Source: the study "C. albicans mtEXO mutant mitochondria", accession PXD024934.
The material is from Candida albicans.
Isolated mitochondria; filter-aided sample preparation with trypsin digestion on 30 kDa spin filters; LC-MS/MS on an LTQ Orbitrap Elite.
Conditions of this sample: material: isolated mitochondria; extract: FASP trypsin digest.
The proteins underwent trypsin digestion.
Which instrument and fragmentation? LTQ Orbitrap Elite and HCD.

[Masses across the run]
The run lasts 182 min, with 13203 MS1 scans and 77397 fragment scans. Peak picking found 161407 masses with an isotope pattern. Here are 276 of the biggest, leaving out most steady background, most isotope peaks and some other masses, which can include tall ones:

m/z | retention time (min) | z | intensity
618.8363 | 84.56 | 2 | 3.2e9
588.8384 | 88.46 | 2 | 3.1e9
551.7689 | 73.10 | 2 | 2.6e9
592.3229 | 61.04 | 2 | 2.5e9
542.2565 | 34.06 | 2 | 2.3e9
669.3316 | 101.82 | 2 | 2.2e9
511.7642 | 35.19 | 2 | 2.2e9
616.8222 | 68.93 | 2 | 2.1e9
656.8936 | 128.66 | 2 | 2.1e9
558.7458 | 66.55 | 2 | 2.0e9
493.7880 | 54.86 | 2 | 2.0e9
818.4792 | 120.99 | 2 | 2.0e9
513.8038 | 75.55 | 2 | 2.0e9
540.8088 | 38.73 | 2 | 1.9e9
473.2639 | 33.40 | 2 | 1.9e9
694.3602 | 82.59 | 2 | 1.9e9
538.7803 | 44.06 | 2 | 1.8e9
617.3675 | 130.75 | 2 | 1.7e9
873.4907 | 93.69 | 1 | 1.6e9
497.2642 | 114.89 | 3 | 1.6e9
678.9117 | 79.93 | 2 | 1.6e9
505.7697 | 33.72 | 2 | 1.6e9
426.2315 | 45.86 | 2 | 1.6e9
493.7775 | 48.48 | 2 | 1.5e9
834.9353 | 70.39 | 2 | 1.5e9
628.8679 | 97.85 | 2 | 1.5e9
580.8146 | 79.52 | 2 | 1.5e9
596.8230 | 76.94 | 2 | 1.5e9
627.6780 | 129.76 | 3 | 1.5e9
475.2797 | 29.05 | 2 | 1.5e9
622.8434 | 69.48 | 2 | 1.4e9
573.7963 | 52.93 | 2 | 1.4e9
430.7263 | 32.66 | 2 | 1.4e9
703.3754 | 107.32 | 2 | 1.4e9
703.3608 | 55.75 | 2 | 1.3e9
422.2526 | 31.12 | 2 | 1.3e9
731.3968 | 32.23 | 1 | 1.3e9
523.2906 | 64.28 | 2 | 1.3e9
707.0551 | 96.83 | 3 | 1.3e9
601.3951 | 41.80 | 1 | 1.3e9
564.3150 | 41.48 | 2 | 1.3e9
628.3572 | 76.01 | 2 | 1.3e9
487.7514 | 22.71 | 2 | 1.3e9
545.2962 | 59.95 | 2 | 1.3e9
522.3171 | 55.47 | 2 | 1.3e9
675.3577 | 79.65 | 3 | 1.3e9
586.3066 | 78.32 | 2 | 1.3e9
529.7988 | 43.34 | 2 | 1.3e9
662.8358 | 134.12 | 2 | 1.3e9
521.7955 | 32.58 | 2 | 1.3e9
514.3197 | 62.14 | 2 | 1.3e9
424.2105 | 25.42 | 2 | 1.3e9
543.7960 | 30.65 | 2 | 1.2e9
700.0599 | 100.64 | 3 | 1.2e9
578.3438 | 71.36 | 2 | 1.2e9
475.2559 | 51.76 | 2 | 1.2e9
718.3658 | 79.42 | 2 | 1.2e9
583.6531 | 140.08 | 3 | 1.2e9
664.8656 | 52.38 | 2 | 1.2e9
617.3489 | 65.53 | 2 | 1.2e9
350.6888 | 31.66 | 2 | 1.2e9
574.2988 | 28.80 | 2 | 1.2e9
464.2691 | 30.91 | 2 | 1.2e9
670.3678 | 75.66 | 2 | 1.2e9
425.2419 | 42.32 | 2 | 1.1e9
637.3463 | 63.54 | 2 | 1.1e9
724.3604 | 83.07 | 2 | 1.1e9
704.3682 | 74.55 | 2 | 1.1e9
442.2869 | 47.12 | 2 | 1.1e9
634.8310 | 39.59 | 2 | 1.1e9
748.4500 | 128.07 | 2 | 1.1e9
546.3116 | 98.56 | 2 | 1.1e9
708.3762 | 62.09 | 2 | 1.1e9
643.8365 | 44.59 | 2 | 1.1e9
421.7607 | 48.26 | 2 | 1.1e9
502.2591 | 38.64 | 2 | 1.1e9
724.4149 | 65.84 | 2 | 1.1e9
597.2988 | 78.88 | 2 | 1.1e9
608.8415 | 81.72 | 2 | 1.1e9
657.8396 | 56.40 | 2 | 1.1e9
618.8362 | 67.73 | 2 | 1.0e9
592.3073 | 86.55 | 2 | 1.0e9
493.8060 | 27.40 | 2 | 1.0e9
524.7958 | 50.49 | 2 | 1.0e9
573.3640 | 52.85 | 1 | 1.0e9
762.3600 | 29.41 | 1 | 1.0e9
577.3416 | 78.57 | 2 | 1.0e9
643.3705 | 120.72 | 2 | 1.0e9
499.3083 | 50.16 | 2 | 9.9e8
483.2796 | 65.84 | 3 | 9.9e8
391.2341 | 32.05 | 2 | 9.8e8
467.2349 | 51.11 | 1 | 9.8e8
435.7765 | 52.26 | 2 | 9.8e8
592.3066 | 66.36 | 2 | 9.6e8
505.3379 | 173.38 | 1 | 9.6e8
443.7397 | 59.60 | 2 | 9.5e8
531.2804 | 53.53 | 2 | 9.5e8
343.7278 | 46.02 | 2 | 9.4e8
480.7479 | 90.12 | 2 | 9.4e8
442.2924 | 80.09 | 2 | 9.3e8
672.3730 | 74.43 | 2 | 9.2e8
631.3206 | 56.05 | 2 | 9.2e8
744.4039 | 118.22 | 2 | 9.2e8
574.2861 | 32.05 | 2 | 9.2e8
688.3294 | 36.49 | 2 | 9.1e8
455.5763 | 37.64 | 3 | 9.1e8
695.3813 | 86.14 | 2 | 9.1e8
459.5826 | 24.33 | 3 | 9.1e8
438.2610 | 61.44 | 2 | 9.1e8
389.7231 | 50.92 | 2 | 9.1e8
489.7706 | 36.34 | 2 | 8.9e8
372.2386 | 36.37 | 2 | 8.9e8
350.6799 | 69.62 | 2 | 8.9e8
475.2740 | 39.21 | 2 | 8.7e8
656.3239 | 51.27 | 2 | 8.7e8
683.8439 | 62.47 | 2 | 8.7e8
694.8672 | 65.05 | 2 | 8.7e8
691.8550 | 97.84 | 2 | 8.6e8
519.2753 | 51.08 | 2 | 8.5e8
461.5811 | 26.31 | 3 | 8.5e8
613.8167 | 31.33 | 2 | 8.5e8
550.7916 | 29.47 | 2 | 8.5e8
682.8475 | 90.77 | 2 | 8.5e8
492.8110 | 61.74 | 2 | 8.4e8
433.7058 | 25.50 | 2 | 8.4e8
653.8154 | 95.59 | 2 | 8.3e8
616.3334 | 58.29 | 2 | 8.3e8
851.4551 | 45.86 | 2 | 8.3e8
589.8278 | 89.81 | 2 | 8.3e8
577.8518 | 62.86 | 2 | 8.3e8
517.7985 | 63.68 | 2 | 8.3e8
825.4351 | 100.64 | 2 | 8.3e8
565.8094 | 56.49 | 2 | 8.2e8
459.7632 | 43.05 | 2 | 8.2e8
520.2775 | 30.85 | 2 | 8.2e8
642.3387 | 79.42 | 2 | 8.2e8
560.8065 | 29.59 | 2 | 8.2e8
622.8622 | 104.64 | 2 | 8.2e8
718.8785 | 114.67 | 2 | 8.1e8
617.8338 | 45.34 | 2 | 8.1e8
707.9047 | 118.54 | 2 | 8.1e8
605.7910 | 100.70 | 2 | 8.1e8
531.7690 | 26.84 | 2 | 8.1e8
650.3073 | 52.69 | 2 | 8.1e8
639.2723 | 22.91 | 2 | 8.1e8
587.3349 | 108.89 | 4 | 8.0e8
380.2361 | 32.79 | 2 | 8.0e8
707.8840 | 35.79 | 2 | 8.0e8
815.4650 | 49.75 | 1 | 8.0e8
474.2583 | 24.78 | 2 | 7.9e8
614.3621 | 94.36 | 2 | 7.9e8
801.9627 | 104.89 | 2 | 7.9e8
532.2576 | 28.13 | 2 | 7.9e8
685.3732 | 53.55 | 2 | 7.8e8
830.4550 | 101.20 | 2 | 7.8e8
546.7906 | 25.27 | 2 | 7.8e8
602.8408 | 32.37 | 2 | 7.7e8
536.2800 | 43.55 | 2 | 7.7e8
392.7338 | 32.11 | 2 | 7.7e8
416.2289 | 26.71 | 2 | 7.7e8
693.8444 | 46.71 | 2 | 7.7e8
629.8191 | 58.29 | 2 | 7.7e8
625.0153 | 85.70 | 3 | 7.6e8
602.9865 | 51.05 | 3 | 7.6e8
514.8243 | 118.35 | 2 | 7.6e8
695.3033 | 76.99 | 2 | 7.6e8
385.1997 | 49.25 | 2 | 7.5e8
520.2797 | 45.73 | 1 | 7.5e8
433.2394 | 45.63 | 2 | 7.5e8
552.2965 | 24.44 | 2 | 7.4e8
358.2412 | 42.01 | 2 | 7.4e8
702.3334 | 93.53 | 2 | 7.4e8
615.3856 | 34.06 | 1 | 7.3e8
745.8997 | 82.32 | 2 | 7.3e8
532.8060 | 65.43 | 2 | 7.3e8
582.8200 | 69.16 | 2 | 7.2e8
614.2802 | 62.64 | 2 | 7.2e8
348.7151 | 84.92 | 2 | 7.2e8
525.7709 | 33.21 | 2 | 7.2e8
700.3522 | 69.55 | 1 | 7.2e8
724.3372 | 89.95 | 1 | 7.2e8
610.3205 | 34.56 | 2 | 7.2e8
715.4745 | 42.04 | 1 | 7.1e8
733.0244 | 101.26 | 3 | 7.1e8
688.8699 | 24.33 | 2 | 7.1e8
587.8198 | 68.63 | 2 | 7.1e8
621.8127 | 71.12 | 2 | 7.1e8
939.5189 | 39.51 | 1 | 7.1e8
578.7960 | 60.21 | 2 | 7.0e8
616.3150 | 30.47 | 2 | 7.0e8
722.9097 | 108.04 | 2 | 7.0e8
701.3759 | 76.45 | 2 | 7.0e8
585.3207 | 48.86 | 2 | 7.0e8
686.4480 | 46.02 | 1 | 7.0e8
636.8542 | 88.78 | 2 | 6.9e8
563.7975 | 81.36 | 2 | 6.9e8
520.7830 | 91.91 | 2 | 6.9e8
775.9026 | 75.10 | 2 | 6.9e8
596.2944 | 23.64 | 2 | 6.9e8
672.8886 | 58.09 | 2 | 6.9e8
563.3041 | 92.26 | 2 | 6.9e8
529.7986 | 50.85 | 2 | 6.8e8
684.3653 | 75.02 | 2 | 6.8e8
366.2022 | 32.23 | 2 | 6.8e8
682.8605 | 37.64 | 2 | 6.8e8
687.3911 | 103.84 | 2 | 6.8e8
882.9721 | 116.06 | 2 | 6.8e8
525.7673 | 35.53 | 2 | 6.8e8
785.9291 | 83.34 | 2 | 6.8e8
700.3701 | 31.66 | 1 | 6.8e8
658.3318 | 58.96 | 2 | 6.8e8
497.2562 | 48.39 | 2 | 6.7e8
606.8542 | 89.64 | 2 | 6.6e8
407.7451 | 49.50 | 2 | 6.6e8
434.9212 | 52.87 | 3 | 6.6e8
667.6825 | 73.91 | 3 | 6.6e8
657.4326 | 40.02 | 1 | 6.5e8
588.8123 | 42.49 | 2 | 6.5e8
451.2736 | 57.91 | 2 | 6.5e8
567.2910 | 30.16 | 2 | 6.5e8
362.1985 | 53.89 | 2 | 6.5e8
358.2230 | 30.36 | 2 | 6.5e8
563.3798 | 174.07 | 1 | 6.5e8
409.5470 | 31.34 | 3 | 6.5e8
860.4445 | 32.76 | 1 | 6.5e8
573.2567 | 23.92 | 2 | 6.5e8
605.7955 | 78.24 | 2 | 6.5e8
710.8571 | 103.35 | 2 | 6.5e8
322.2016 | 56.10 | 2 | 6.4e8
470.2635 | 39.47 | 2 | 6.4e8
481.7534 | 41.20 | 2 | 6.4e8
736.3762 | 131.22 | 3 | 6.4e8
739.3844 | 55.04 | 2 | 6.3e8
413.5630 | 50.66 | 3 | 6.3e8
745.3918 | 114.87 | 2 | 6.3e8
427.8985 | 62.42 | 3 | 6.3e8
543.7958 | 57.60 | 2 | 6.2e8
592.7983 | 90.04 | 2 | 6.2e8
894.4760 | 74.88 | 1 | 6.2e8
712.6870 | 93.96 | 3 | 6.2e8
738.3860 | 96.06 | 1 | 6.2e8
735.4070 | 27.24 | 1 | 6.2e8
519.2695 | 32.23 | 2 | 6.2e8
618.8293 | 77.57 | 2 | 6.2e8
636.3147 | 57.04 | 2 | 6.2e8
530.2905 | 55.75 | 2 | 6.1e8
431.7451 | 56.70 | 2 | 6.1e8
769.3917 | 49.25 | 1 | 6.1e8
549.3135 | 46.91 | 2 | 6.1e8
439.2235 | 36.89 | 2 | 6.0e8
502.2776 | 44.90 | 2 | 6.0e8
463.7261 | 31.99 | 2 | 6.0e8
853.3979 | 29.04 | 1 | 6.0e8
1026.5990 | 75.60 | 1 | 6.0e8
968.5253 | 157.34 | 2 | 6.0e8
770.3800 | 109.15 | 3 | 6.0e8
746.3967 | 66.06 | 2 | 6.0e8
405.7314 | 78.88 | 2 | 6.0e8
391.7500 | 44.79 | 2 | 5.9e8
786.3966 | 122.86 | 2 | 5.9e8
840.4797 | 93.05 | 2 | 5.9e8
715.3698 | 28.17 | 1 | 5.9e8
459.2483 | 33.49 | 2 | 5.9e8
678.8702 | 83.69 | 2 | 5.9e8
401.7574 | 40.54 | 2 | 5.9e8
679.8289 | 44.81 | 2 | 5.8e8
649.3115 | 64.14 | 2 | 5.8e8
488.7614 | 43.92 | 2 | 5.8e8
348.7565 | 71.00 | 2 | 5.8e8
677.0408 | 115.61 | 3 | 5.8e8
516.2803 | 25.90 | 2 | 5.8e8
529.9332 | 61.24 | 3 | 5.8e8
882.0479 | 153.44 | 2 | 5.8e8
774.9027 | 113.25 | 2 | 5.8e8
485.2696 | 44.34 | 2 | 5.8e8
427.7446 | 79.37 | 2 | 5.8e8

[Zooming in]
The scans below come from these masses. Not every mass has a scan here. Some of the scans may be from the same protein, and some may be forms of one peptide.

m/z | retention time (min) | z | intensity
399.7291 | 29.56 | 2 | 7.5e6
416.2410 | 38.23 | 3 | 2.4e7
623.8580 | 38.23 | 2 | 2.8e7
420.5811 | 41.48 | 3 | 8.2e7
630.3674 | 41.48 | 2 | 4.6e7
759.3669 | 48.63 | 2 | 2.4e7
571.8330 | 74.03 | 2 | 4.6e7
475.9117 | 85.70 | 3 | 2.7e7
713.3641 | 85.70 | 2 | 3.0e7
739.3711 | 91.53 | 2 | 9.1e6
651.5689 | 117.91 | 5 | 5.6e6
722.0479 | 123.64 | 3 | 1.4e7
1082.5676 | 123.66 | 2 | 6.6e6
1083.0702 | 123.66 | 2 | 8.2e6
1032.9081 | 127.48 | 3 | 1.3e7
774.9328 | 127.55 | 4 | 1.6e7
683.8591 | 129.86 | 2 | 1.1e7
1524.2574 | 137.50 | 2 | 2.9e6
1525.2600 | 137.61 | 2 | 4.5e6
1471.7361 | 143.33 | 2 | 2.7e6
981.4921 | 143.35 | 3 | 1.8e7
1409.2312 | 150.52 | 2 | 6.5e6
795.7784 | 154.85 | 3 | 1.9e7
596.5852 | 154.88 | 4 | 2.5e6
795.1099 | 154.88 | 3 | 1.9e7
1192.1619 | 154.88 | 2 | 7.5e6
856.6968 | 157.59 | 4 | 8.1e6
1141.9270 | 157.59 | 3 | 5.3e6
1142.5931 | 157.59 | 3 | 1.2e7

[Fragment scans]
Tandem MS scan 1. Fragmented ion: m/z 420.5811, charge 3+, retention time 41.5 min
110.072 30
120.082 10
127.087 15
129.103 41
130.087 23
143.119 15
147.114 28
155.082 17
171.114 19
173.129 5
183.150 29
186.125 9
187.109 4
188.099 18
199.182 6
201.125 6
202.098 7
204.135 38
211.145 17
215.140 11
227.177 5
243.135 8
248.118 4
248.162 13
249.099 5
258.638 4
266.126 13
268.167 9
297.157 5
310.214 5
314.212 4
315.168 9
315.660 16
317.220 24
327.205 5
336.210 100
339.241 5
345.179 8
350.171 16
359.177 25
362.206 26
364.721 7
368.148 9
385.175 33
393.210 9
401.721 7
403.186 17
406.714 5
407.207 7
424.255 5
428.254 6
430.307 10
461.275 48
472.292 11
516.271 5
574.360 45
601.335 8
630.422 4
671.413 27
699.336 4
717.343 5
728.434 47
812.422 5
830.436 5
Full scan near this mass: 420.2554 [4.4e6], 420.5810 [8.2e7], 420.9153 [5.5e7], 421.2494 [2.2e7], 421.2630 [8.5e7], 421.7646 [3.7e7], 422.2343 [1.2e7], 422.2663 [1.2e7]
Ion assignments: 147.114 [y1], 204.135 [y2], 317.220 [y3], 430.307 [y4], 630.422 [y6], 266.126 [b2], 403.186 [b3], 202.098 [b3^2+], 516.271 [b4], 258.638 [b4^2+], 315.660 [b5^2+], 717.343 [b6], 359.177 [b6^2+], 830.436 [b7], 129.103 [y1-H2O], 130.087 [y1-NH3], 186.125 [y2-H2O], 187.109 [y2-NH3], 248.118 [b2-H2O], 249.099 [b2-NH3], 385.175 [b3-H2O], 699.336 [b6-H2O], 350.171 [b6-H2O^2+], 812.422 [b7-H2O], 406.714 [b7-H2O^2+], 407.207 [b7-NH3^2+], 297.157 [LNS-H2O internal], 314.212 [SLI internal], 315.168 [LNS internal], 428.254 [LNSL internal], 110.072 [immonium H]
Candidate: HQHLNSLILGK
Estimated probability: 0.99
From: Phosphatidyl synthase (CAALFM_C105160CA, A0A1D8PDH0)

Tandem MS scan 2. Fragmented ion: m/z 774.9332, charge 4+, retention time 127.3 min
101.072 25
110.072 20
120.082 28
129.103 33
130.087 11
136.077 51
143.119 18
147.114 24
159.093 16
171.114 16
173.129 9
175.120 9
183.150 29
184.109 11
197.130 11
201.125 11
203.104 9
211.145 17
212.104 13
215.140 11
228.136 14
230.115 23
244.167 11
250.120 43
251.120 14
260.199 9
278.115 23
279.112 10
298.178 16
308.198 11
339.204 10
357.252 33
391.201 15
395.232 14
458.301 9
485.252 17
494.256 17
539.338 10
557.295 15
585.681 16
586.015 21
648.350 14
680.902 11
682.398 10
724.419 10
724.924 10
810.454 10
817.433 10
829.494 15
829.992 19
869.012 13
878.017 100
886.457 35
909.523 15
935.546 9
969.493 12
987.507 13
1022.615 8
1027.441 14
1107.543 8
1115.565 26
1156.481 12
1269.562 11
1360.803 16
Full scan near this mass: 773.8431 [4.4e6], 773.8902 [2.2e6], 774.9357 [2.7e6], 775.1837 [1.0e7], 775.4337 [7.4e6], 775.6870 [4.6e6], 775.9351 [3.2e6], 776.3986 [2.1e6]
Ion assignments: 147.114 [y1], 260.199 [y2], 357.252 [y3], 458.301 [y4], 682.398 [y6], 228.136 [y6^3+], 810.454 [y7], 909.523 [y8], 1022.615 [y9], 1360.803 [y12], 680.902 [y12^2+], 724.419 [y13^2+], 829.494 [y15^2+], 878.017 [y16^2+], 585.681 [y16^3+], 557.295 [b5], 886.457 [b8], 987.507 [b9], 494.256 [b9^2+], 1115.565 [b10], 129.103 [y1-H2O], 130.087 [y1-NH3], 869.012 [y16-H2O^2+], 969.493 [b9-H2O], 485.252 [b9-H2O^2+], 173.129 [IS-CO internal], 183.150 [PI-CO internal], 184.109 [NP-CO internal], 197.130 [IT-H2O internal], 201.125 [IS internal], 211.145 [PI internal], 212.104 [NP internal], 215.140 [IT internal], 230.115 [TQ internal], 298.178 [PIS internal], 308.198 [PPI internal], 339.204 [PLQ internal], 395.232 [PPIS internal], 101.072 [immonium Q], 110.072 [immonium H], 586.015 [y16^3+ iso1], 724.924 [y13^2+ iso1], 829.992 [y15^2+ iso1]
Candidate: KAEEVSEITQLNPPISPLQIVQSHTPLK
Estimated probability: 0.99
From: Phosphatidyl synthase (CAALFM_C105160CA, A0A1D8PDH0)

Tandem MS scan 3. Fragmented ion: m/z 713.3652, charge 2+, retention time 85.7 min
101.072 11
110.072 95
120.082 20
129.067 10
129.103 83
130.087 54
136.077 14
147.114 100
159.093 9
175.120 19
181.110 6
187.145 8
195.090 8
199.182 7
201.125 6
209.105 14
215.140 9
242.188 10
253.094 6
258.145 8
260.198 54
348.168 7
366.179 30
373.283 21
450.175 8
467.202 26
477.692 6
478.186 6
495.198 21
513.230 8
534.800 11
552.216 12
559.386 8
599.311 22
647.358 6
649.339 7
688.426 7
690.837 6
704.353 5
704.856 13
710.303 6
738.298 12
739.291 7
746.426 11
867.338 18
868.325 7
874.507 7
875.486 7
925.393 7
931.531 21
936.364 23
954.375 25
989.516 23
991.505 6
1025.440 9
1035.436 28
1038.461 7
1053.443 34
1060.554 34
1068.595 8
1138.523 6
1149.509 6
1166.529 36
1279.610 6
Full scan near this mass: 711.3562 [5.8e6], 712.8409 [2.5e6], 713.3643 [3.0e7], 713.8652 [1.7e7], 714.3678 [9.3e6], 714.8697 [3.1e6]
Ion assignments: 147.114 [y1], 260.198 [y2], 373.283 [y3], 559.386 [y5], 688.426 [y6], 874.507 [y7], 931.531 [y8], 1068.595 [y9], 534.800 [y9^2+], 649.339 [y11^2+], 129.067 [b2], 495.198 [b5], 552.216 [b6], 738.298 [b7], 867.338 [b8], 954.375 [b9], 477.692 [b9^2+], 1053.443 [b10], 1166.529 [b11], 1279.610 [b12], 129.103 [y1-H2O], 130.087 [y1-NH3], 242.188 [y2-H2O], 936.364 [b9-H2O], 1035.436 [b10-H2O], 1149.509 [b11-NH3], 101.072 [a2], 467.202 [a5], 710.303 [a7], 704.353 [precursor-H2O^2+], 704.856 [precursor-NH3^2+], 195.090 [HG internal], 253.094 [DH internal], 110.072 [immonium H], 159.093 [immonium W]
Candidate: GANDHGWESVLLK
Estimated probability: 0.99
From: Phosphatidyl synthase (CAALFM_C105160CA, A0A1D8PDH0)

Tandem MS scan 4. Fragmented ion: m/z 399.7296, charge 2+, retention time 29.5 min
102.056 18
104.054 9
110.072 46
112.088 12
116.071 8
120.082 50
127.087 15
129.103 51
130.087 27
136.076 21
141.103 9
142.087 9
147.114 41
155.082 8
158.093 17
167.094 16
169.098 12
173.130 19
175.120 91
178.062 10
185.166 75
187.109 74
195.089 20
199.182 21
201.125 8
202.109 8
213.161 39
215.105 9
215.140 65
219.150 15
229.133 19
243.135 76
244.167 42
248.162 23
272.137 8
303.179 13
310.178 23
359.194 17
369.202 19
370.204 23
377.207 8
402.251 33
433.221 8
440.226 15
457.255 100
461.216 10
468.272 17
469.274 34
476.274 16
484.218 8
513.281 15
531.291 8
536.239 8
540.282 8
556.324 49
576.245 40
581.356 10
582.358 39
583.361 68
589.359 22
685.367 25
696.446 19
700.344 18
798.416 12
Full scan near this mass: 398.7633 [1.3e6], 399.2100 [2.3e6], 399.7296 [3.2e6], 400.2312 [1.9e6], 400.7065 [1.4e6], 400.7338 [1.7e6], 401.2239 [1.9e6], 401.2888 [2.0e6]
Ion assignments: 175.120 [y1], 457.255 [y4], 229.133 [y4^2+], 556.324 [y5], 685.367 [y6], 243.135 [b2], 158.093 [y1-NH3], 272.137 [y2-NH3], 440.226 [y4-NH3], 215.140 [a2], 102.056 [immonium E], 112.088 [immonium R-NH3]
Candidate: IEVPANR
Estimated probability: 0.95
From: Phenylalanine--tRNA ligase beta subunit (FRS1, O13432)

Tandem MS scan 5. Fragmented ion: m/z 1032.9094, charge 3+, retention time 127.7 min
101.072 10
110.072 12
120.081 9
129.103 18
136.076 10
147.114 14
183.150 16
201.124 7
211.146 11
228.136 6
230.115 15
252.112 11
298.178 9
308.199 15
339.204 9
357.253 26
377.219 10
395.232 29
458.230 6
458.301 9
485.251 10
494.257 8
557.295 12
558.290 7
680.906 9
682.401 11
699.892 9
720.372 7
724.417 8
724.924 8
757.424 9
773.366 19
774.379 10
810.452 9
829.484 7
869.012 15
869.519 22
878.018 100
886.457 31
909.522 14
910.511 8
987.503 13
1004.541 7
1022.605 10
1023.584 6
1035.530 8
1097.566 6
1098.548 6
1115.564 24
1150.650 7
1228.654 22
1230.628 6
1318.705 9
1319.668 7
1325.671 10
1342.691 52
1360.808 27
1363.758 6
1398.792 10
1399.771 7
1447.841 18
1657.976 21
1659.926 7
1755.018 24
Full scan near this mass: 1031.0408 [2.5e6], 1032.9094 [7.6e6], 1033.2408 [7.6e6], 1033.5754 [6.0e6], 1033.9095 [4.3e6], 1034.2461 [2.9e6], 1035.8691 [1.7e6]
Same neutral mass as scan 2, in a different charge state and at about the same time. Recurring here: scan 2's y7, y8, y9, y12, y12^2+, y13^2+, y15^2+ and y16^2+.
Ion assignments: 147.114 [y1], 357.253 [y3], 458.301 [y4], 298.178 [y5^2+], 682.401 [y6], 810.452 [y7], 909.522 [y8], 1022.605 [y9], 1150.650 [y10], 1360.808 [y12], 680.906 [y12^2+], 1447.841 [y13], 724.417 [y13^2+], 1657.976 [y15], 829.484 [y15^2+], 1755.018 [y16], 878.018 [y16^2+], 458.230 [b4], 557.295 [b5], 773.366 [b7], 886.457 [b8], 987.503 [b9], 494.257 [b9^2+], 1115.564 [b10], 558.290 [b10^2+], 1228.654 [b11], 1342.691 [b12], 720.372 [b13^2+], 129.103 [y1-H2O], 869.012 [y16-H2O^2+], 485.251 [b9-H2O^2+], 1097.566 [b10-H2O], 1098.548 [b10-NH3], 1325.671 [b12-NH3], 183.150 [PI-CO internal], 201.124 [IS internal], 211.146 [PI internal], 228.136 [LN internal], 230.115 [TQ internal], 308.199 [PPI internal], 339.204 [PLQ internal], 395.232 [PPIS internal], 101.072 [immonium Q], 110.072 [immonium H], 724.924 [y13^2+ iso1], 869.519 [y16-H2O^2+ iso1]
Candidate: KAEEVSEITQLNPPISPLQIVQSHTPLK
Estimated probability: 0.99
From: Phosphatidyl synthase (CAALFM_C105160CA, A0A1D8PDH0)

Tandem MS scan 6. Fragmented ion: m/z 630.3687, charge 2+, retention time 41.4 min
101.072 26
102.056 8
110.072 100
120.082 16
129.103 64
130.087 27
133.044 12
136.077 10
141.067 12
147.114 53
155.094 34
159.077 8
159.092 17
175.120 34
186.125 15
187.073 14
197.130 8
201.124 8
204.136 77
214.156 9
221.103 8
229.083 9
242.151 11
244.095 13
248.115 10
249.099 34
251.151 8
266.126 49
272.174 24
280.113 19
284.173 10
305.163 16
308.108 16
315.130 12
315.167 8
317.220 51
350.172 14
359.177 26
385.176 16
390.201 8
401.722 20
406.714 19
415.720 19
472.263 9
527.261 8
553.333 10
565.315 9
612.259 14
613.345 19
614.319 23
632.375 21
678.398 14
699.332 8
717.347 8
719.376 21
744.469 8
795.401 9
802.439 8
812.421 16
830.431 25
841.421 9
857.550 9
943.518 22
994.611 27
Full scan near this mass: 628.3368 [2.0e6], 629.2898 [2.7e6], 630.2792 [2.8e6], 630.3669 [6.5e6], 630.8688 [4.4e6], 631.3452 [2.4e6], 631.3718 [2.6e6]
Same neutral mass as scan 1, at another charge and at about the same time. Shared peaks include that scan's b2, b6, b6^2+, b7, y1, y2 and y3.
Ion assignments: 147.114 [y1], 204.136 [y2], 317.220 [y3], 744.469 [y7], 857.550 [y8], 994.611 [y9], 266.126 [b2], 717.347 [b6], 359.177 [b6^2+], 830.431 [b7], 415.720 [b7^2+], 943.518 [b8], 472.263 [b8^2+], 129.103 [y1-H2O], 130.087 [y1-NH3], 186.125 [y2-H2O], 248.115 [b2-H2O], 249.099 [b2-NH3], 385.176 [b3-H2O], 699.332 [b6-H2O], 350.172 [b6-H2O^2+], 812.421 [b7-H2O], 406.714 [b7-H2O^2+], 802.439 [a7], 201.124 [SL internal], 251.151 [HL internal], 315.167 [LNS internal], 101.072 [immonium Q], 110.072 [immonium H]
Candidate: HQHLNSLILGK
Estimated probability: 0.99
From: Phosphatidyl synthase (CAALFM_C105160CA, A0A1D8PDH0)

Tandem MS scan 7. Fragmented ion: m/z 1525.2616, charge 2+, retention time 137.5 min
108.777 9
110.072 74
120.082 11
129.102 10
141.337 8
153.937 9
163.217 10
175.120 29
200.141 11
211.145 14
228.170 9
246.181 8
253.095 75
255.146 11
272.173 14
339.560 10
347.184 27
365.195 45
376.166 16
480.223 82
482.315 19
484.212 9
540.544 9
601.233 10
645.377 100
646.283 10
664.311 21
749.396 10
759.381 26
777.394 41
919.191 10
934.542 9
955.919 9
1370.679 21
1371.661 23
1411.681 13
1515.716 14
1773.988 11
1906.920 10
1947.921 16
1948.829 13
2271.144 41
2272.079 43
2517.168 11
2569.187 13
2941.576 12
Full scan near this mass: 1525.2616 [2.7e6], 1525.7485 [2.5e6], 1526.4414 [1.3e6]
Ion assignments: 175.120 [y1], 272.173 [y2], 482.315 [y4], 645.377 [y5], 1370.679 [y11], 1947.921 [y16], 2271.144 [y19], 365.195 [b3], 480.223 [b4], 664.311 [b6], 777.394 [b7], 255.146 [y2-NH3], 347.184 [b3-H2O], 759.381 [b7-H2O], 200.141 [a2], 749.396 [a7], 211.145 [IP internal], 253.095 [HD internal], 110.072 [immonium H], 120.082 [immonium F]
Candidate: NLHDPSIPIIFSNNDYVYANDYPLPR via the M+2 peak
Estimated probability: 0.90
From: Phosphatidyl synthase (CAALFM_C105160CA, A0A1D8PDH0)

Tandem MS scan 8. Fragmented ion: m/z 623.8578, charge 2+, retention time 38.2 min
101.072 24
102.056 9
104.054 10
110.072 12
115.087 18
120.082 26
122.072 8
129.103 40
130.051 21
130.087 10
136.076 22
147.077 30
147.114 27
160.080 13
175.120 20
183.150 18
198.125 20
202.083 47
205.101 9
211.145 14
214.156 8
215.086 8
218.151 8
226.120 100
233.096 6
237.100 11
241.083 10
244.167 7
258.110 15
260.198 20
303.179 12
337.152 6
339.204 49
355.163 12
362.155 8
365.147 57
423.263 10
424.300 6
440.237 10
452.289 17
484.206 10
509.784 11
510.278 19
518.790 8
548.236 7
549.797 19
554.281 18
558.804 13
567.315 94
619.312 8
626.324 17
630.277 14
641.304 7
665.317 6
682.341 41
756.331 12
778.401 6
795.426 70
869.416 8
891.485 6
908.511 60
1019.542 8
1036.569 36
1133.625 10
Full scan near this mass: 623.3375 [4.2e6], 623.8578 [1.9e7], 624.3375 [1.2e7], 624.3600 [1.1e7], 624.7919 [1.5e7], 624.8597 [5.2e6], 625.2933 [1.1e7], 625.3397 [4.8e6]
Ion assignments: 175.120 [y1], 303.179 [y2], 440.237 [y3], 554.281 [y4], 682.341 [y5], 795.426 [y6], 908.511 [y7], 1036.569 [y8], 518.790 [y8^2+], 1133.625 [y9], 567.315 [y9^2+], 211.145 [b2], 339.204 [b3], 452.289 [b4], 665.317 [y5-NH3], 778.401 [y6-NH3], 891.485 [y7-NH3], 1019.542 [y8-NH3], 510.278 [y8-NH3^2+], 558.804 [y9-NH3^2+], 183.150 [a2], 198.125 [PQ-CO internal], 226.120 [PQ internal], 101.072 [immonium Q], 110.072 [immonium H]
Candidate: IPQIIQNHQR
Estimated probability: 0.99
From: Uncharacterized protein (CAALFM_C209870WA, Q59YG2)

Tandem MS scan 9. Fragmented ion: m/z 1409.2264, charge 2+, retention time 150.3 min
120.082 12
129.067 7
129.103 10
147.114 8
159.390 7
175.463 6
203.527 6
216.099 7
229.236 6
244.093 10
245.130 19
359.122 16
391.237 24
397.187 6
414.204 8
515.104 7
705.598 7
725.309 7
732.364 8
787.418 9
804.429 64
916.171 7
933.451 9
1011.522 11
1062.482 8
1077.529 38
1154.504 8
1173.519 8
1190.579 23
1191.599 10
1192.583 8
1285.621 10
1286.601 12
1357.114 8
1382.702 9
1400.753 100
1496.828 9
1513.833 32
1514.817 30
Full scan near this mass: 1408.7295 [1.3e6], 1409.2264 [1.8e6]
Ion assignments: 147.114 [y1], 391.237 [y3], 804.429 [y7], 1077.529 [y10], 1400.753 [y13], 1513.833 [y14], 732.364 [b6], 933.451 [b8], 1062.482 [b9], 129.103 [y1-H2O], 1496.828 [y14-NH3], 1173.519 [b10-NH3], 1285.621 [b11-H2O], 1286.601 [b11-NH3], 216.099 [TN internal], 244.093 [NE internal], 245.130 [PF internal], 359.122 [NED internal], 414.204 [PTNT internal], 120.082 [immonium F]
Candidate: LINEDFNSEQILPILGSEPTNTPFK via the M+1 peak
Estimated probability: 0.85
From: Phosphatidyl synthase (CAALFM_C105160CA, A0A1D8PDH0)

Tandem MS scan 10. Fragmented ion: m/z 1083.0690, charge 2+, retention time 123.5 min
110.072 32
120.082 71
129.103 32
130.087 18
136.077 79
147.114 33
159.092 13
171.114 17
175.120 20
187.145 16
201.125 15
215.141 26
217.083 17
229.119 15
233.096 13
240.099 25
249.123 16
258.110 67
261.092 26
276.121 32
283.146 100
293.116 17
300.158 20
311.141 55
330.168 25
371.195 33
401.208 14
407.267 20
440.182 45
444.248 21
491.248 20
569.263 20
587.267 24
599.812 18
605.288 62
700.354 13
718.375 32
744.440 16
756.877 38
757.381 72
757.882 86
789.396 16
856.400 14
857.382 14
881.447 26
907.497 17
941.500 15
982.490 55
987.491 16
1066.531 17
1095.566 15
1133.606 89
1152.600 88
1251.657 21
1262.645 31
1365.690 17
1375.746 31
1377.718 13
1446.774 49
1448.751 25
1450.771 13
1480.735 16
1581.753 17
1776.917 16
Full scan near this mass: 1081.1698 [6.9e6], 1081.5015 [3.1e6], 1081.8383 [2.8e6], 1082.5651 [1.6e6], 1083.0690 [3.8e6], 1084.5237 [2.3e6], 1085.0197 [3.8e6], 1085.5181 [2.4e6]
Ion assignments: 147.114 [y1], 407.267 [y3], 744.440 [y6], 907.497 [y7], 1133.606 [y9], 1262.645 [y10], 1375.746 [y11], 1446.774 [y12], 276.121 [b3], 605.288 [b6], 718.375 [b7], 789.396 [b8], 129.103 [y1-H2O], 130.087 [y1-NH3], 258.110 [b3-H2O], 371.195 [b4-H2O], 587.267 [b6-H2O], 700.354 [b7-H2O], 300.158 [DIA internal], 330.168 [LTD internal], 401.208 [TDIA internal], 110.072 [immonium H], 120.082 [immonium F], 136.077 [immonium Y]
Candidate: SSTLTDIALEPEYHSIFIK via the M+1 peak
Estimated probability: 0.99
From: Uncharacterized protein (CAALFM_C209870WA, Q59YG2)

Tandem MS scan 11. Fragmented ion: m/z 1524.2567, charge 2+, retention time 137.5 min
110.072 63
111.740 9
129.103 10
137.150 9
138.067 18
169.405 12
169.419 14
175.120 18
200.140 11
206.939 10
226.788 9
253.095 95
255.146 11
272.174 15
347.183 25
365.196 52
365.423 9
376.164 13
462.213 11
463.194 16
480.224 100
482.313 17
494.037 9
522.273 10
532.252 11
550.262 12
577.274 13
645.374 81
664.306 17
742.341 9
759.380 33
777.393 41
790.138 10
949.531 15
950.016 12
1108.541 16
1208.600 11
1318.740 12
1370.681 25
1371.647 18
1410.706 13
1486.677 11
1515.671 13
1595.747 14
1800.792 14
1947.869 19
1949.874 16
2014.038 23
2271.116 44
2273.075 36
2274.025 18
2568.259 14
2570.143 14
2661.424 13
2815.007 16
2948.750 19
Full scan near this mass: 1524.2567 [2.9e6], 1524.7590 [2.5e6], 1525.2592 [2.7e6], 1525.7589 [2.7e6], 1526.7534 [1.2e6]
Ion assignments: 175.120 [y1], 272.174 [y2], 482.313 [y4], 645.374 [y5], 1108.541 [y9], 1370.681 [y11], 1800.792 [y15], 1947.869 [y16], 2271.116 [y19], 2568.259 [y22], 1410.706 [y24^2+], 365.196 [b3], 480.224 [b4], 577.274 [b5], 664.306 [b6], 777.393 [b7], 255.146 [y2-NH3], 347.183 [b3-H2O], 462.213 [b4-H2O], 463.194 [b4-NH3], 759.380 [b7-H2O], 200.140 [a2], 253.095 [HD internal], 110.072 [immonium H]
Candidate: NLHDPSIPIIFSNNDYVYANDYPLPR
Estimated probability: 0.99
From: Phosphatidyl synthase (CAALFM_C105160CA, A0A1D8PDH0)

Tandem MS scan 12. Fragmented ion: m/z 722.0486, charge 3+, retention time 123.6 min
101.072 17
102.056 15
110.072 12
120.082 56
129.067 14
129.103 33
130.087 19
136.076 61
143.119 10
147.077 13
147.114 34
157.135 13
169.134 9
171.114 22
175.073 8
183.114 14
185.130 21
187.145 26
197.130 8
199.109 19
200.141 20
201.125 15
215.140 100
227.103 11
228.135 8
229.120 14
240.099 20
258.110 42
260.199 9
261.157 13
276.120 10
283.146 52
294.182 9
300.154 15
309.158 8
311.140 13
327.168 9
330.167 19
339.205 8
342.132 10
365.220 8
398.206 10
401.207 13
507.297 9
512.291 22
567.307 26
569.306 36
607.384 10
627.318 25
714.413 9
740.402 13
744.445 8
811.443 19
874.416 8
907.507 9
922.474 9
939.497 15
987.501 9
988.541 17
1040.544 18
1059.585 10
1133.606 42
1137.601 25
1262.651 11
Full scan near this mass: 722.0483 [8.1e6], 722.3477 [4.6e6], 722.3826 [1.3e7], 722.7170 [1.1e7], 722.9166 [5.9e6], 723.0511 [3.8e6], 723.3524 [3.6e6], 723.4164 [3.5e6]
Ion assignments: 147.114 [y1], 260.199 [y2], 607.384 [y5], 744.445 [y6], 907.507 [y7], 1133.606 [y9], 567.307 [y9^2+], 1262.651 [y10], 175.073 [b2], 276.120 [b3], 129.103 [y1-H2O], 130.087 [y1-NH3], 258.110 [b3-H2O], 147.077 [a2], 330.167 [LTD internal], 401.207 [TDIA internal], 102.056 [immonium E], 110.072 [immonium H], 120.082 [immonium F], 136.076 [immonium Y]
Candidate: SSTLTDIALEPEYHSIFIK
Estimated probability: 0.99
From: Uncharacterized protein (CAALFM_C209870WA, Q59YG2)

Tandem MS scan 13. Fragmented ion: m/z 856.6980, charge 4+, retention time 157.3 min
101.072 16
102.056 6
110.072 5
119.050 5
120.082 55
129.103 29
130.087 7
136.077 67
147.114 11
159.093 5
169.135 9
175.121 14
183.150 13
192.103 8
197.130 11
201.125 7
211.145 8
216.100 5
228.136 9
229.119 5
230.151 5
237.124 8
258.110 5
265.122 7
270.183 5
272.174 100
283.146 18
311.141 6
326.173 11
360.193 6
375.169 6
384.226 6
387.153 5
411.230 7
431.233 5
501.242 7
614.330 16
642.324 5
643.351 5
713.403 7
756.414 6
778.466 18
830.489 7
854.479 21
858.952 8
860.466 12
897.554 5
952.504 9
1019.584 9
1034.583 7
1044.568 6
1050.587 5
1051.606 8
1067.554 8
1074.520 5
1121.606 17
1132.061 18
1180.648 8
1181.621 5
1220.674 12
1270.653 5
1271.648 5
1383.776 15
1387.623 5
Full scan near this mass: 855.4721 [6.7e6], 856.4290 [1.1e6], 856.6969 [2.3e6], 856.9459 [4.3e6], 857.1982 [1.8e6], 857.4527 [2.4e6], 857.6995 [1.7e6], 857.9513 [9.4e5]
Ion assignments: 175.121 [y1], 272.174 [y2], 501.242 [y4], 614.330 [y5], 713.403 [y6], 860.466 [y7], 1383.776 [y12], 265.122 [b2], 1387.623 [b11], 375.169 [b3-H2O], 237.124 [a2], 183.150 [PI-CO internal], 201.125 [VT internal], 211.145 [PI internal], 228.136 [LN internal], 229.119 [ID internal], 230.151 [TK internal], 258.110 [QE internal], 326.173 [PID internal], 387.153 [QEE internal], 411.230 [PIEA internal], 101.072 [immonium Q], 102.056 [immonium E], 120.082 [immonium F], 136.077 [immonium Y]
Candidate: YTQEEFDKFAQPIDVTKPIEAIFVLNDPR
Estimated probability: 0.90
From: Phosphatidyl synthase (CAALFM_C105160CA, A0A1D8PDH0)

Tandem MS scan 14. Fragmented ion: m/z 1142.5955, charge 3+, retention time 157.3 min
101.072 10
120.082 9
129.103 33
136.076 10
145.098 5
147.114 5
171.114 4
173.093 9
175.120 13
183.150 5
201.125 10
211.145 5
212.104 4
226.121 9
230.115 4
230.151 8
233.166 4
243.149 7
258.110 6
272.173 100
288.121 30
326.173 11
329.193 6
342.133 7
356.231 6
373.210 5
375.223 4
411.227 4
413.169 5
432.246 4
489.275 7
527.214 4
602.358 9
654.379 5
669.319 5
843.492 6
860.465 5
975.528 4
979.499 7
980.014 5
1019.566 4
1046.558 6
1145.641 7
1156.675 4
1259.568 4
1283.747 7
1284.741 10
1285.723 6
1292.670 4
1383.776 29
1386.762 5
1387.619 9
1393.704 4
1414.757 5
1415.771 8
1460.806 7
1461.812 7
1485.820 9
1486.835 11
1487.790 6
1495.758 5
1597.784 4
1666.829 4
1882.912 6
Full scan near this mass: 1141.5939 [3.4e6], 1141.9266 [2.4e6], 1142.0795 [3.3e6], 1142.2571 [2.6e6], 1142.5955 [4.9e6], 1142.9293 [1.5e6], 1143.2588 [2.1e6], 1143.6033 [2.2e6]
Ion assignments: 175.120 [y1], 272.173 [y2], 860.465 [y7], 1383.776 [y12], 1259.568 [b10], 1387.619 [b11], 1597.784 [b13], 326.173 [PID internal], 411.227 [PIEA internal], 101.072 [immonium Q], 120.082 [immonium F], 136.076 [immonium Y]
Candidate: YTQEEFDKFAQPIDVTKPIEAIFVLNDPR via the M+2 peak
Estimated probability: 0.90
From: Phosphatidyl synthase (CAALFM_C105160CA, A0A1D8PDH0)

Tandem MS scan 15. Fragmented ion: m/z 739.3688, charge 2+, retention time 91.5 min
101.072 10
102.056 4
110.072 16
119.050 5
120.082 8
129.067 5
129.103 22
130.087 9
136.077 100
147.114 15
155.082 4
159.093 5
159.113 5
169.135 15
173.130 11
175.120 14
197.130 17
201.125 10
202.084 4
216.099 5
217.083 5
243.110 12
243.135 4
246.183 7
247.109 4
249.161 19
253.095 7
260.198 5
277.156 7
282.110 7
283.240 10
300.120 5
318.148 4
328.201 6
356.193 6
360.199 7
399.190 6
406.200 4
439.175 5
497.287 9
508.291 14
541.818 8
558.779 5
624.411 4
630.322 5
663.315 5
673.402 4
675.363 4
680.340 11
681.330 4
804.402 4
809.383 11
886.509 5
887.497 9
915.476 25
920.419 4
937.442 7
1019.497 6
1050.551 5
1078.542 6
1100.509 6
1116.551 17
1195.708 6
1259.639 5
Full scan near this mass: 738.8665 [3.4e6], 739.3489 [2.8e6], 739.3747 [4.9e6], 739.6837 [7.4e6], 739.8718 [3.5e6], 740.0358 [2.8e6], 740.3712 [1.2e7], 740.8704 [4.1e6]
Ion assignments: 175.120 [y1], 360.199 [y3], 915.476 [y8], 1078.542 [y9], 300.120 [b3], 399.190 [b4], 282.110 [b3-H2O], 136.077 [immonium Y]
Candidate: DSPVYPVMLDANR via the M+1 peak
Estimated probability: 0.65
From: Phenylalanine--tRNA ligase beta subunit (FRS1, O13432), if the peptide is right

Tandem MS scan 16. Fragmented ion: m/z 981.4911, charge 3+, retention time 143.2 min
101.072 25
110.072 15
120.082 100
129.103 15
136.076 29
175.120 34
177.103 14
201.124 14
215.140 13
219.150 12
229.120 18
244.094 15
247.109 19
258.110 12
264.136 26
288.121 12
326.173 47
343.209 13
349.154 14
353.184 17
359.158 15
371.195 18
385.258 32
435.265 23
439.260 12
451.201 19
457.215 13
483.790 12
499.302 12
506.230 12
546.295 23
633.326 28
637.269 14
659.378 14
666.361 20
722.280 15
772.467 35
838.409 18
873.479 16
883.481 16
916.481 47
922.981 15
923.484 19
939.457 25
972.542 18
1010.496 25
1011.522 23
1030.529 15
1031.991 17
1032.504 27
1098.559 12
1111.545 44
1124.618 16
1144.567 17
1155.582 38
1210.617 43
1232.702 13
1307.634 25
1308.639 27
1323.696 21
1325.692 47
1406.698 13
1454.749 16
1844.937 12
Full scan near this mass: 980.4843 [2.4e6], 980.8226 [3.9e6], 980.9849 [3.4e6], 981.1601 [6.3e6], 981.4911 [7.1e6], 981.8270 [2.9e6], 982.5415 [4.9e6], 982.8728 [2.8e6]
Ion assignments: 175.120 [y1], 546.295 [y4], 633.326 [y5], 916.481 [y8], 1030.529 [y9], 1144.567 [y10], 1307.634 [y11], 1406.698 [y12], 1844.937 [y16], 922.981 [y16^2+], 349.154 [b3], 722.280 [b6-NH3], 101.072 [a1], 264.136 [a2], 326.173 [PID internal], 371.195 [PSVS internal], 439.260 [PIDI internal], 457.215 [MPID internal], 110.072 [immonium H], 120.082 [immonium F], 136.076 [immonium Y], 923.484 [y16^2+ iso1], 1308.639 [y11 iso1]
Candidate: QYGFQDIIMPIDIVYNNPSVSPHHR via the M+2 peak
Estimated probability: 0.80
Other possibilities: QYGFQ[Deamidated]DIIMPIDIVYNNPSVSPHHR via the M+1 peak, probability 0.10
Either deamidation, or the instrument picked a heavier isotope.
From: Phosphatidyl synthase (CAALFM_C105160CA, A0A1D8PDH0)

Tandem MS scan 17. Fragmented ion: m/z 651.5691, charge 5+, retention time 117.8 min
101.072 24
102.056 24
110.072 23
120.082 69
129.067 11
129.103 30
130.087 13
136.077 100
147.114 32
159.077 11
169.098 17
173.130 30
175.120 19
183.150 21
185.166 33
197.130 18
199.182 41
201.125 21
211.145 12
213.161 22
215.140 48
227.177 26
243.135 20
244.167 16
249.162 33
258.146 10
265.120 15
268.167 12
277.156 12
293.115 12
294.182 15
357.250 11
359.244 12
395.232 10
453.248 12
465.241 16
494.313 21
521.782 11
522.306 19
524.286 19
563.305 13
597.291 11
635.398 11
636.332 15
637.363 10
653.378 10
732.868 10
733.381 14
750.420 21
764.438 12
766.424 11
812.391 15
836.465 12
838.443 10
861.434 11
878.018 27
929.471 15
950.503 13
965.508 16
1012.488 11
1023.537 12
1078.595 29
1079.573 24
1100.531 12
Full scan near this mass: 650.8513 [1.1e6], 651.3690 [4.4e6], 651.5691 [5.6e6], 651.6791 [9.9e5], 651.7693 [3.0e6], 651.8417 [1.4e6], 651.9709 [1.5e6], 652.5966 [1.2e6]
Ion assignments: 147.114 [y1], 357.250 [y3], 878.018 [y16^2+], 929.471 [b8], 465.241 [b8^2+], 521.782 [b9^2+], 636.332 [b11^2+], 129.103 [y1-H2O], 130.087 [y1-NH3], 597.291 [b5-NH3], 563.305 [b10-H2O^2+], 838.443 [b15-NH3^2+], 101.072 [immonium Q], 102.056 [immonium E], 110.072 [immonium H]
Candidate: RKAEEVSEITQLNPPISPLQIVQSHTPLK via the M+1 peak
Estimated probability: 0.55
From: Phosphatidyl synthase (CAALFM_C105160CA, A0A1D8PDH0), if the peptide is right

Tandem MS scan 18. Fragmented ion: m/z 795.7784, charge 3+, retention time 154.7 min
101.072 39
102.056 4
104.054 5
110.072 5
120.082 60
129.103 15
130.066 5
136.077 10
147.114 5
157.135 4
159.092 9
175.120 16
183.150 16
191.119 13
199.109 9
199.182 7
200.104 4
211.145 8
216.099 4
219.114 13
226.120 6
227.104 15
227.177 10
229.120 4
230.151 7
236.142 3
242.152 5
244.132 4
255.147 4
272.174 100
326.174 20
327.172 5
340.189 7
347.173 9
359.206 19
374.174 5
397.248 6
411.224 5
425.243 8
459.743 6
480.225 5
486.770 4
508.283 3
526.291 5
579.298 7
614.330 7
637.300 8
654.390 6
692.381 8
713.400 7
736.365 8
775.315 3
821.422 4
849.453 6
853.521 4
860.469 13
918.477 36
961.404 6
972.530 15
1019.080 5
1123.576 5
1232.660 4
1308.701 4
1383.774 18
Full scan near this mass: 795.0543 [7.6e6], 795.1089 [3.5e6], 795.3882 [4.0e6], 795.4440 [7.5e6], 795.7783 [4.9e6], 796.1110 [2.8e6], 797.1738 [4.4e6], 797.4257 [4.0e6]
Ion assignments: 175.120 [y1], 272.174 [y2], 614.330 [y5], 713.400 [y6], 860.469 [y7], 1383.774 [y12], 1019.080 [y18^2+], 219.114 [b2], 347.173 [b3], 255.147 [y2-NH3], 191.119 [a2], 326.174 [PID internal], 340.189 [PIE internal], 411.224 [PIEA internal], 425.243 [PIDV internal], 526.291 [PIDVT internal], 654.390 [PIDVTK internal], 101.072 [immonium Q], 102.056 [immonium E], 120.082 [immonium F]
Candidate: FAQPIDVTKPIEAIFVLNDPR via the M+2 peak
Estimated probability: 0.90
From: Phosphatidyl synthase (CAALFM_C105160CA, A0A1D8PDH0)

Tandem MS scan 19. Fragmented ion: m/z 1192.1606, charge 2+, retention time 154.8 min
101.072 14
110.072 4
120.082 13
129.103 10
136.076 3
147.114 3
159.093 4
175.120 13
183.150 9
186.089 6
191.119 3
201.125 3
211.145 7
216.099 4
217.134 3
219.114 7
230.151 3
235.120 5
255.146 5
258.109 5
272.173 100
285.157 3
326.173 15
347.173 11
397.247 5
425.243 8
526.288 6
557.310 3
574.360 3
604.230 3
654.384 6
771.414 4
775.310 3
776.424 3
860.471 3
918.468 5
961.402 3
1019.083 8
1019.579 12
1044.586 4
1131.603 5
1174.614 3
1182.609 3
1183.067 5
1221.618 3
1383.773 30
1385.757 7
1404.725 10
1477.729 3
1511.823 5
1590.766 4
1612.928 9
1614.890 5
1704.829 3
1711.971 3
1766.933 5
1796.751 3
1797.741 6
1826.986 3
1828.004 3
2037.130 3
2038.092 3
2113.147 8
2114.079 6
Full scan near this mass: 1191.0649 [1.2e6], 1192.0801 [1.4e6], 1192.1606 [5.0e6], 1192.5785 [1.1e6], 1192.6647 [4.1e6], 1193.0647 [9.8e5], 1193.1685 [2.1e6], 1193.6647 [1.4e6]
Against scan 13, the neutral mass is about 1040.46 Da lighter. Shared peaks include that scan's y1, y2, y7 and y12. Moved by the same mass: scan 13's b11 to 347.173 (b3 here).
Ion assignments: 175.120 [y1], 272.173 [y2], 860.471 [y7], 1044.586 [y9], 1383.773 [y12], 1612.928 [y14], 1711.971 [y15], 1826.986 [y16], 2037.130 [y18], 1019.083 [y18^2+], 219.114 [b2], 347.173 [b3], 557.310 [b5], 771.414 [b7], 255.146 [y2-NH3], 191.119 [a2], 183.150 [PI-CO internal], 201.125 [VT internal], 211.145 [PI internal], 230.151 [TK internal], 326.173 [PID internal], 425.243 [PIDV internal], 526.288 [PIDVT internal], 654.384 [PIDVTK internal], 101.072 [immonium Q], 120.082 [immonium F], 1019.579 [y18^2+ iso1], 1828.004 [y16 iso1]
Candidate: FAQPIDVTKPIEAIFVLNDPR
Estimated probability: 0.99
From: Phosphatidyl synthase (CAALFM_C105160CA, A0A1D8PDH0)

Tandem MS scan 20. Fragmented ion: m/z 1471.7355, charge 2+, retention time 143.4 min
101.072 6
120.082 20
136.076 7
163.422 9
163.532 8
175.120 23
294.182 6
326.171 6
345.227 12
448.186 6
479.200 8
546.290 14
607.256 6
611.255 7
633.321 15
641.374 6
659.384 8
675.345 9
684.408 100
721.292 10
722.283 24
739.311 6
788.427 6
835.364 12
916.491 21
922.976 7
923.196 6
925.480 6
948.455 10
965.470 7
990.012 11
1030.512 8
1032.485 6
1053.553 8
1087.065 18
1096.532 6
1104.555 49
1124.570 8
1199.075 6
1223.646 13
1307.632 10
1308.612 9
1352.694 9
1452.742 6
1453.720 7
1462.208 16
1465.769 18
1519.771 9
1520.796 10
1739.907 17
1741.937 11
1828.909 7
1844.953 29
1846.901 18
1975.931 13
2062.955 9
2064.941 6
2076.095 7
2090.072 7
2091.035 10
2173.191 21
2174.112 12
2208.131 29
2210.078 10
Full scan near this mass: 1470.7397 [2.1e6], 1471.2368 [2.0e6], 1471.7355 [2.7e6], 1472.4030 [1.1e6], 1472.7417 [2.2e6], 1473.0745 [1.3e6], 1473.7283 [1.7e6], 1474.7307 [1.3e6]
Ion assignments: 175.120 [y1], 546.290 [y4], 633.321 [y5], 916.491 [y8], 1030.512 [y9], 1307.632 [y11], 1519.771 [y13], 1844.953 [y16], 922.976 [y16^2+], 739.311 [b6], 965.470 [b8], 1096.532 [b9], 479.200 [b4-NH3], 607.256 [b5-NH3], 721.292 [b6-H2O], 722.283 [b6-NH3], 835.364 [b7-NH3], 948.455 [b8-NH3], 101.072 [a1], 1462.208 [precursor-NH3^2+], 326.171 [PID internal], 448.186 [GFQD internal], 120.082 [immonium F], 136.076 [immonium Y]
Candidate: QYGFQDIIMPIDIVYNNPSVSPHHR via the M+2 peak
Estimated probability: 0.90
From: Phosphatidyl synthase (CAALFM_C105160CA, A0A1D8PDH0)

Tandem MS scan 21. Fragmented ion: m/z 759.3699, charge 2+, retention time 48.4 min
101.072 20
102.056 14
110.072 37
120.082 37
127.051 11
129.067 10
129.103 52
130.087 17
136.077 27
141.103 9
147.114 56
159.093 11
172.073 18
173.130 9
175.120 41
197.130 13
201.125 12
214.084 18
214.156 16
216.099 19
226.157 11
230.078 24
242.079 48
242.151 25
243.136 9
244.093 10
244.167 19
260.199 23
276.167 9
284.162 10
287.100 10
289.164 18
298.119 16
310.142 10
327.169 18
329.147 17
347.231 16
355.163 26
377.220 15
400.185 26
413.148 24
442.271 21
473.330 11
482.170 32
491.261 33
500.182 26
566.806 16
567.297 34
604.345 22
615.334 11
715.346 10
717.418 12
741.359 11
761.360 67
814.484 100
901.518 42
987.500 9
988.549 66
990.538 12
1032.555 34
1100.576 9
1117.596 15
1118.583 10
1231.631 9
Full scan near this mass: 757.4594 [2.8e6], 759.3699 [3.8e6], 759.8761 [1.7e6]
Ion assignments: 175.120 [y1], 276.167 [y2], 377.220 [y3], 491.261 [y4], 604.345 [y5], 814.484 [y7], 901.518 [y8], 988.549 [y9], 1117.596 [y10], 1231.631 [y11], 172.073 [b2], 287.100 [b3], 1100.576 [y10-NH3], 442.271 [LLNT internal], 102.056 [immonium E]
Candidate: GNDNESSPLLNTTR
Estimated probability: 0.99
From: Uncharacterized protein (CAALFM_C209870WA, Q59YG2)

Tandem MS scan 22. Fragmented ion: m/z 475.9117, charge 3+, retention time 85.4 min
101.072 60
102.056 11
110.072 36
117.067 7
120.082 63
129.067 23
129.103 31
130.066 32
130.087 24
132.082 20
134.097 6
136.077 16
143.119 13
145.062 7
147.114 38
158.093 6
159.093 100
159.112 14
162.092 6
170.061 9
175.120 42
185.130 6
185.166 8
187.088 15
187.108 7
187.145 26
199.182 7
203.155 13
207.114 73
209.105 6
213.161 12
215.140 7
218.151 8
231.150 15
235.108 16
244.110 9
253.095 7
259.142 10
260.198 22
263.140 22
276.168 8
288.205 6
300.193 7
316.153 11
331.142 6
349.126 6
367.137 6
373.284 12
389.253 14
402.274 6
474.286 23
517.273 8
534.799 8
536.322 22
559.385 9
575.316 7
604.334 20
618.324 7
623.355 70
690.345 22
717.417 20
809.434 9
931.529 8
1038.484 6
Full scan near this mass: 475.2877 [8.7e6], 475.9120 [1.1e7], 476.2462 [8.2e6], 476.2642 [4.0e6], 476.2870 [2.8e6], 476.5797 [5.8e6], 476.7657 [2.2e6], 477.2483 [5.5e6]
The same neutral mass as scan 3, in a different charge state and at about the same time. Shared peaks include that scan's b2, y1, y2, y3, y5, y8 and y9^2+.
Ion assignments: 147.114 [y1], 260.198 [y2], 373.284 [y3], 187.145 [y3^2+], 559.385 [y5], 931.529 [y8], 534.799 [y9^2+], 129.067 [b2], 129.103 [y1-H2O], 130.087 [y1-NH3], 101.072 [a2], 300.193 [SVL internal], 316.153 [ESV internal], 367.137 [NDH internal], 102.056 [immonium E], 110.072 [immonium H], 159.093 [immonium W]
Candidate: GANDHGWESVLLK
Estimated probability: 0.99
From: Phosphatidyl synthase (CAALFM_C105160CA, A0A1D8PDH0)

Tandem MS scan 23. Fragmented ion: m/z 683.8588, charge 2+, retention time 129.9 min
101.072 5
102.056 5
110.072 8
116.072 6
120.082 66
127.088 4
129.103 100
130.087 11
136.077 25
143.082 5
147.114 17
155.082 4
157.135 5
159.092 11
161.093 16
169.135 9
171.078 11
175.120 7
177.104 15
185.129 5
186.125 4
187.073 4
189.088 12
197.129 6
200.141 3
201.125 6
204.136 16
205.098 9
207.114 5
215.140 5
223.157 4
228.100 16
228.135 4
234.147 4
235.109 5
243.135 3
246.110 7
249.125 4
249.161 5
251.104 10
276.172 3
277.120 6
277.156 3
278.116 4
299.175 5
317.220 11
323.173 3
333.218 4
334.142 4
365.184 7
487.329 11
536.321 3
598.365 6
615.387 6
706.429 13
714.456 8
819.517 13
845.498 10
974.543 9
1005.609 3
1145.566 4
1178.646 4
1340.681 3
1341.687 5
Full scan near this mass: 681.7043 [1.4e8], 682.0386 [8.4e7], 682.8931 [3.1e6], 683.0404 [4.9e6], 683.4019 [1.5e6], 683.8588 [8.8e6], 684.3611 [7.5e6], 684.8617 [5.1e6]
Ion assignments: 147.114 [y1], 204.136 [y2], 317.220 [y3], 487.329 [y5], 615.387 [y6], 714.456 [y7], 845.498 [y8], 974.543 [y9], 189.088 [b2], 246.110 [b3], 129.103 [y1-H2O], 130.087 [y1-NH3], 186.125 [y2-H2O], 598.365 [y6-NH3], 171.078 [b2-H2O], 228.100 [b3-H2O], 1145.566 [b11-H2O], 161.093 [a2], 299.175 [QGL internal], 334.142 [GFE internal], 101.072 [immonium Q], 102.056 [immonium E], 120.082 [immonium F]
Candidate: TSGFEMVQGLLGK
Estimated probability: 0.99
From: Phenylalanine--tRNA ligase beta subunit (FRS1, O13432)

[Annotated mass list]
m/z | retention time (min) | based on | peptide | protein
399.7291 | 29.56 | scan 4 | IEVPANR | FRS1
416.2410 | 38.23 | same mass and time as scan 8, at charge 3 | IPQIIQNHQR | Uncharacterized protein (Q59YG2)
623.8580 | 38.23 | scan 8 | IPQIIQNHQR | Uncharacterized protein (Q59YG2)
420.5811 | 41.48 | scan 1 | HQHLNSLILGK | Phosphatidyl synthase (A0A1D8PDH0)
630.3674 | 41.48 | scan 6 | HQHLNSLILGK | Phosphatidyl synthase (A0A1D8PDH0)
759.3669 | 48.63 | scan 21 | GNDNESSPLLNTTR | Uncharacterized protein (Q59YG2)
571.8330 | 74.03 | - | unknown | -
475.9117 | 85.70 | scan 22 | GANDHGWESVLLK | Phosphatidyl synthase (A0A1D8PDH0)
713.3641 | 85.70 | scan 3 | GANDHGWESVLLK | Phosphatidyl synthase (A0A1D8PDH0)
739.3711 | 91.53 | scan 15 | DSPVYPVMLDANR via the M+1 peak (uncertain) | FRS1, if the peptide is right
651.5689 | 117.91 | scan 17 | RKAEEVSEITQLNPPISPLQIVQSHTPLK via the M+1 peak (uncertain) | Phosphatidyl synthase (A0A1D8PDH0), if the peptide is right
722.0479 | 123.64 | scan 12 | SSTLTDIALEPEYHSIFIK | Uncharacterized protein (Q59YG2)
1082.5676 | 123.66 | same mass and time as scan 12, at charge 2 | SSTLTDIALEPEYHSIFIK | Uncharacterized protein (Q59YG2)
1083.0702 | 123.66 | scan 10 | SSTLTDIALEPEYHSIFIK via the M+1 peak | Uncharacterized protein (Q59YG2)
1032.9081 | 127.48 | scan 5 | KAEEVSEITQLNPPISPLQIVQSHTPLK | Phosphatidyl synthase (A0A1D8PDH0)
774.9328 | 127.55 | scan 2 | KAEEVSEITQLNPPISPLQIVQSHTPLK | Phosphatidyl synthase (A0A1D8PDH0)
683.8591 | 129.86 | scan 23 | TSGFEMVQGLLGK | FRS1
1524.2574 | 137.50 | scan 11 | NLHDPSIPIIFSNNDYVYANDYPLPR | Phosphatidyl synthase (A0A1D8PDH0)
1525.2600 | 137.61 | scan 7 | NLHDPSIPIIFSNNDYVYANDYPLPR via the M+2 peak | Phosphatidyl synthase (A0A1D8PDH0)
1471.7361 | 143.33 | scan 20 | QYGFQDIIMPIDIVYNNPSVSPHHR via the M+2 peak | Phosphatidyl synthase (A0A1D8PDH0)
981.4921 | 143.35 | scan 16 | QYGFQDIIMPIDIVYNNPSVSPHHR via the M+2 peak (uncertain) | Phosphatidyl synthase (A0A1D8PDH0)
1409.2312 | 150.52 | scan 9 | LINEDFNSEQILPILGSEPTNTPFK via the M+1 peak | Phosphatidyl synthase (A0A1D8PDH0)
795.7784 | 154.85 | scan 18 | FAQPIDVTKPIEAIFVLNDPR via the M+2 peak | Phosphatidyl synthase (A0A1D8PDH0)
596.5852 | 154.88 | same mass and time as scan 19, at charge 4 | FAQPIDVTKPIEAIFVLNDPR | Phosphatidyl synthase (A0A1D8PDH0)
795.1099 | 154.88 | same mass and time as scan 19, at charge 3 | FAQPIDVTKPIEAIFVLNDPR | Phosphatidyl synthase (A0A1D8PDH0)
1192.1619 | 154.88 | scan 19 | FAQPIDVTKPIEAIFVLNDPR | Phosphatidyl synthase (A0A1D8PDH0)
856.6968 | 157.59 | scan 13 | YTQEEFDKFAQPIDVTKPIEAIFVLNDPR | Phosphatidyl synthase (A0A1D8PDH0)
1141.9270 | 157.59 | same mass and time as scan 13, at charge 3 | YTQEEFDKFAQPIDVTKPIEAIFVLNDPR | Phosphatidyl synthase (A0A1D8PDH0)
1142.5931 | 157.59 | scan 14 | YTQEEFDKFAQPIDVTKPIEAIFVLNDPR via the M+2 peak | Phosphatidyl synthase (A0A1D8PDH0)

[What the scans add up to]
- Scans 1, 2, 3, 5, 6, 7, 9, 11, 13, 14, 16, 18, 19, 20 and 22: 8 peptides of Phosphatidyl synthase (CAALFM_C105160CA, A0A1D8PDH0). These scans cover residues 91-118, 145-198, 229-254, 277-287, 307-331 and 346-358 of its 398 residues. Scan 17 may belong here too.
- Scans 4 and 23: 2 peptides of Phenylalanine--tRNA ligase beta subunit (FRS1, O13432). These scans cover residues 54-60 and 496-508 of its 592 residues. Scan 15 may belong here too.
- Scans 8, 10, 12 and 21: 3 peptides of Uncharacterized protein (CAALFM_C209870WA, Q59YG2). These scans cover residues 149-162, 182-200 and 263-272 of its 345 residues.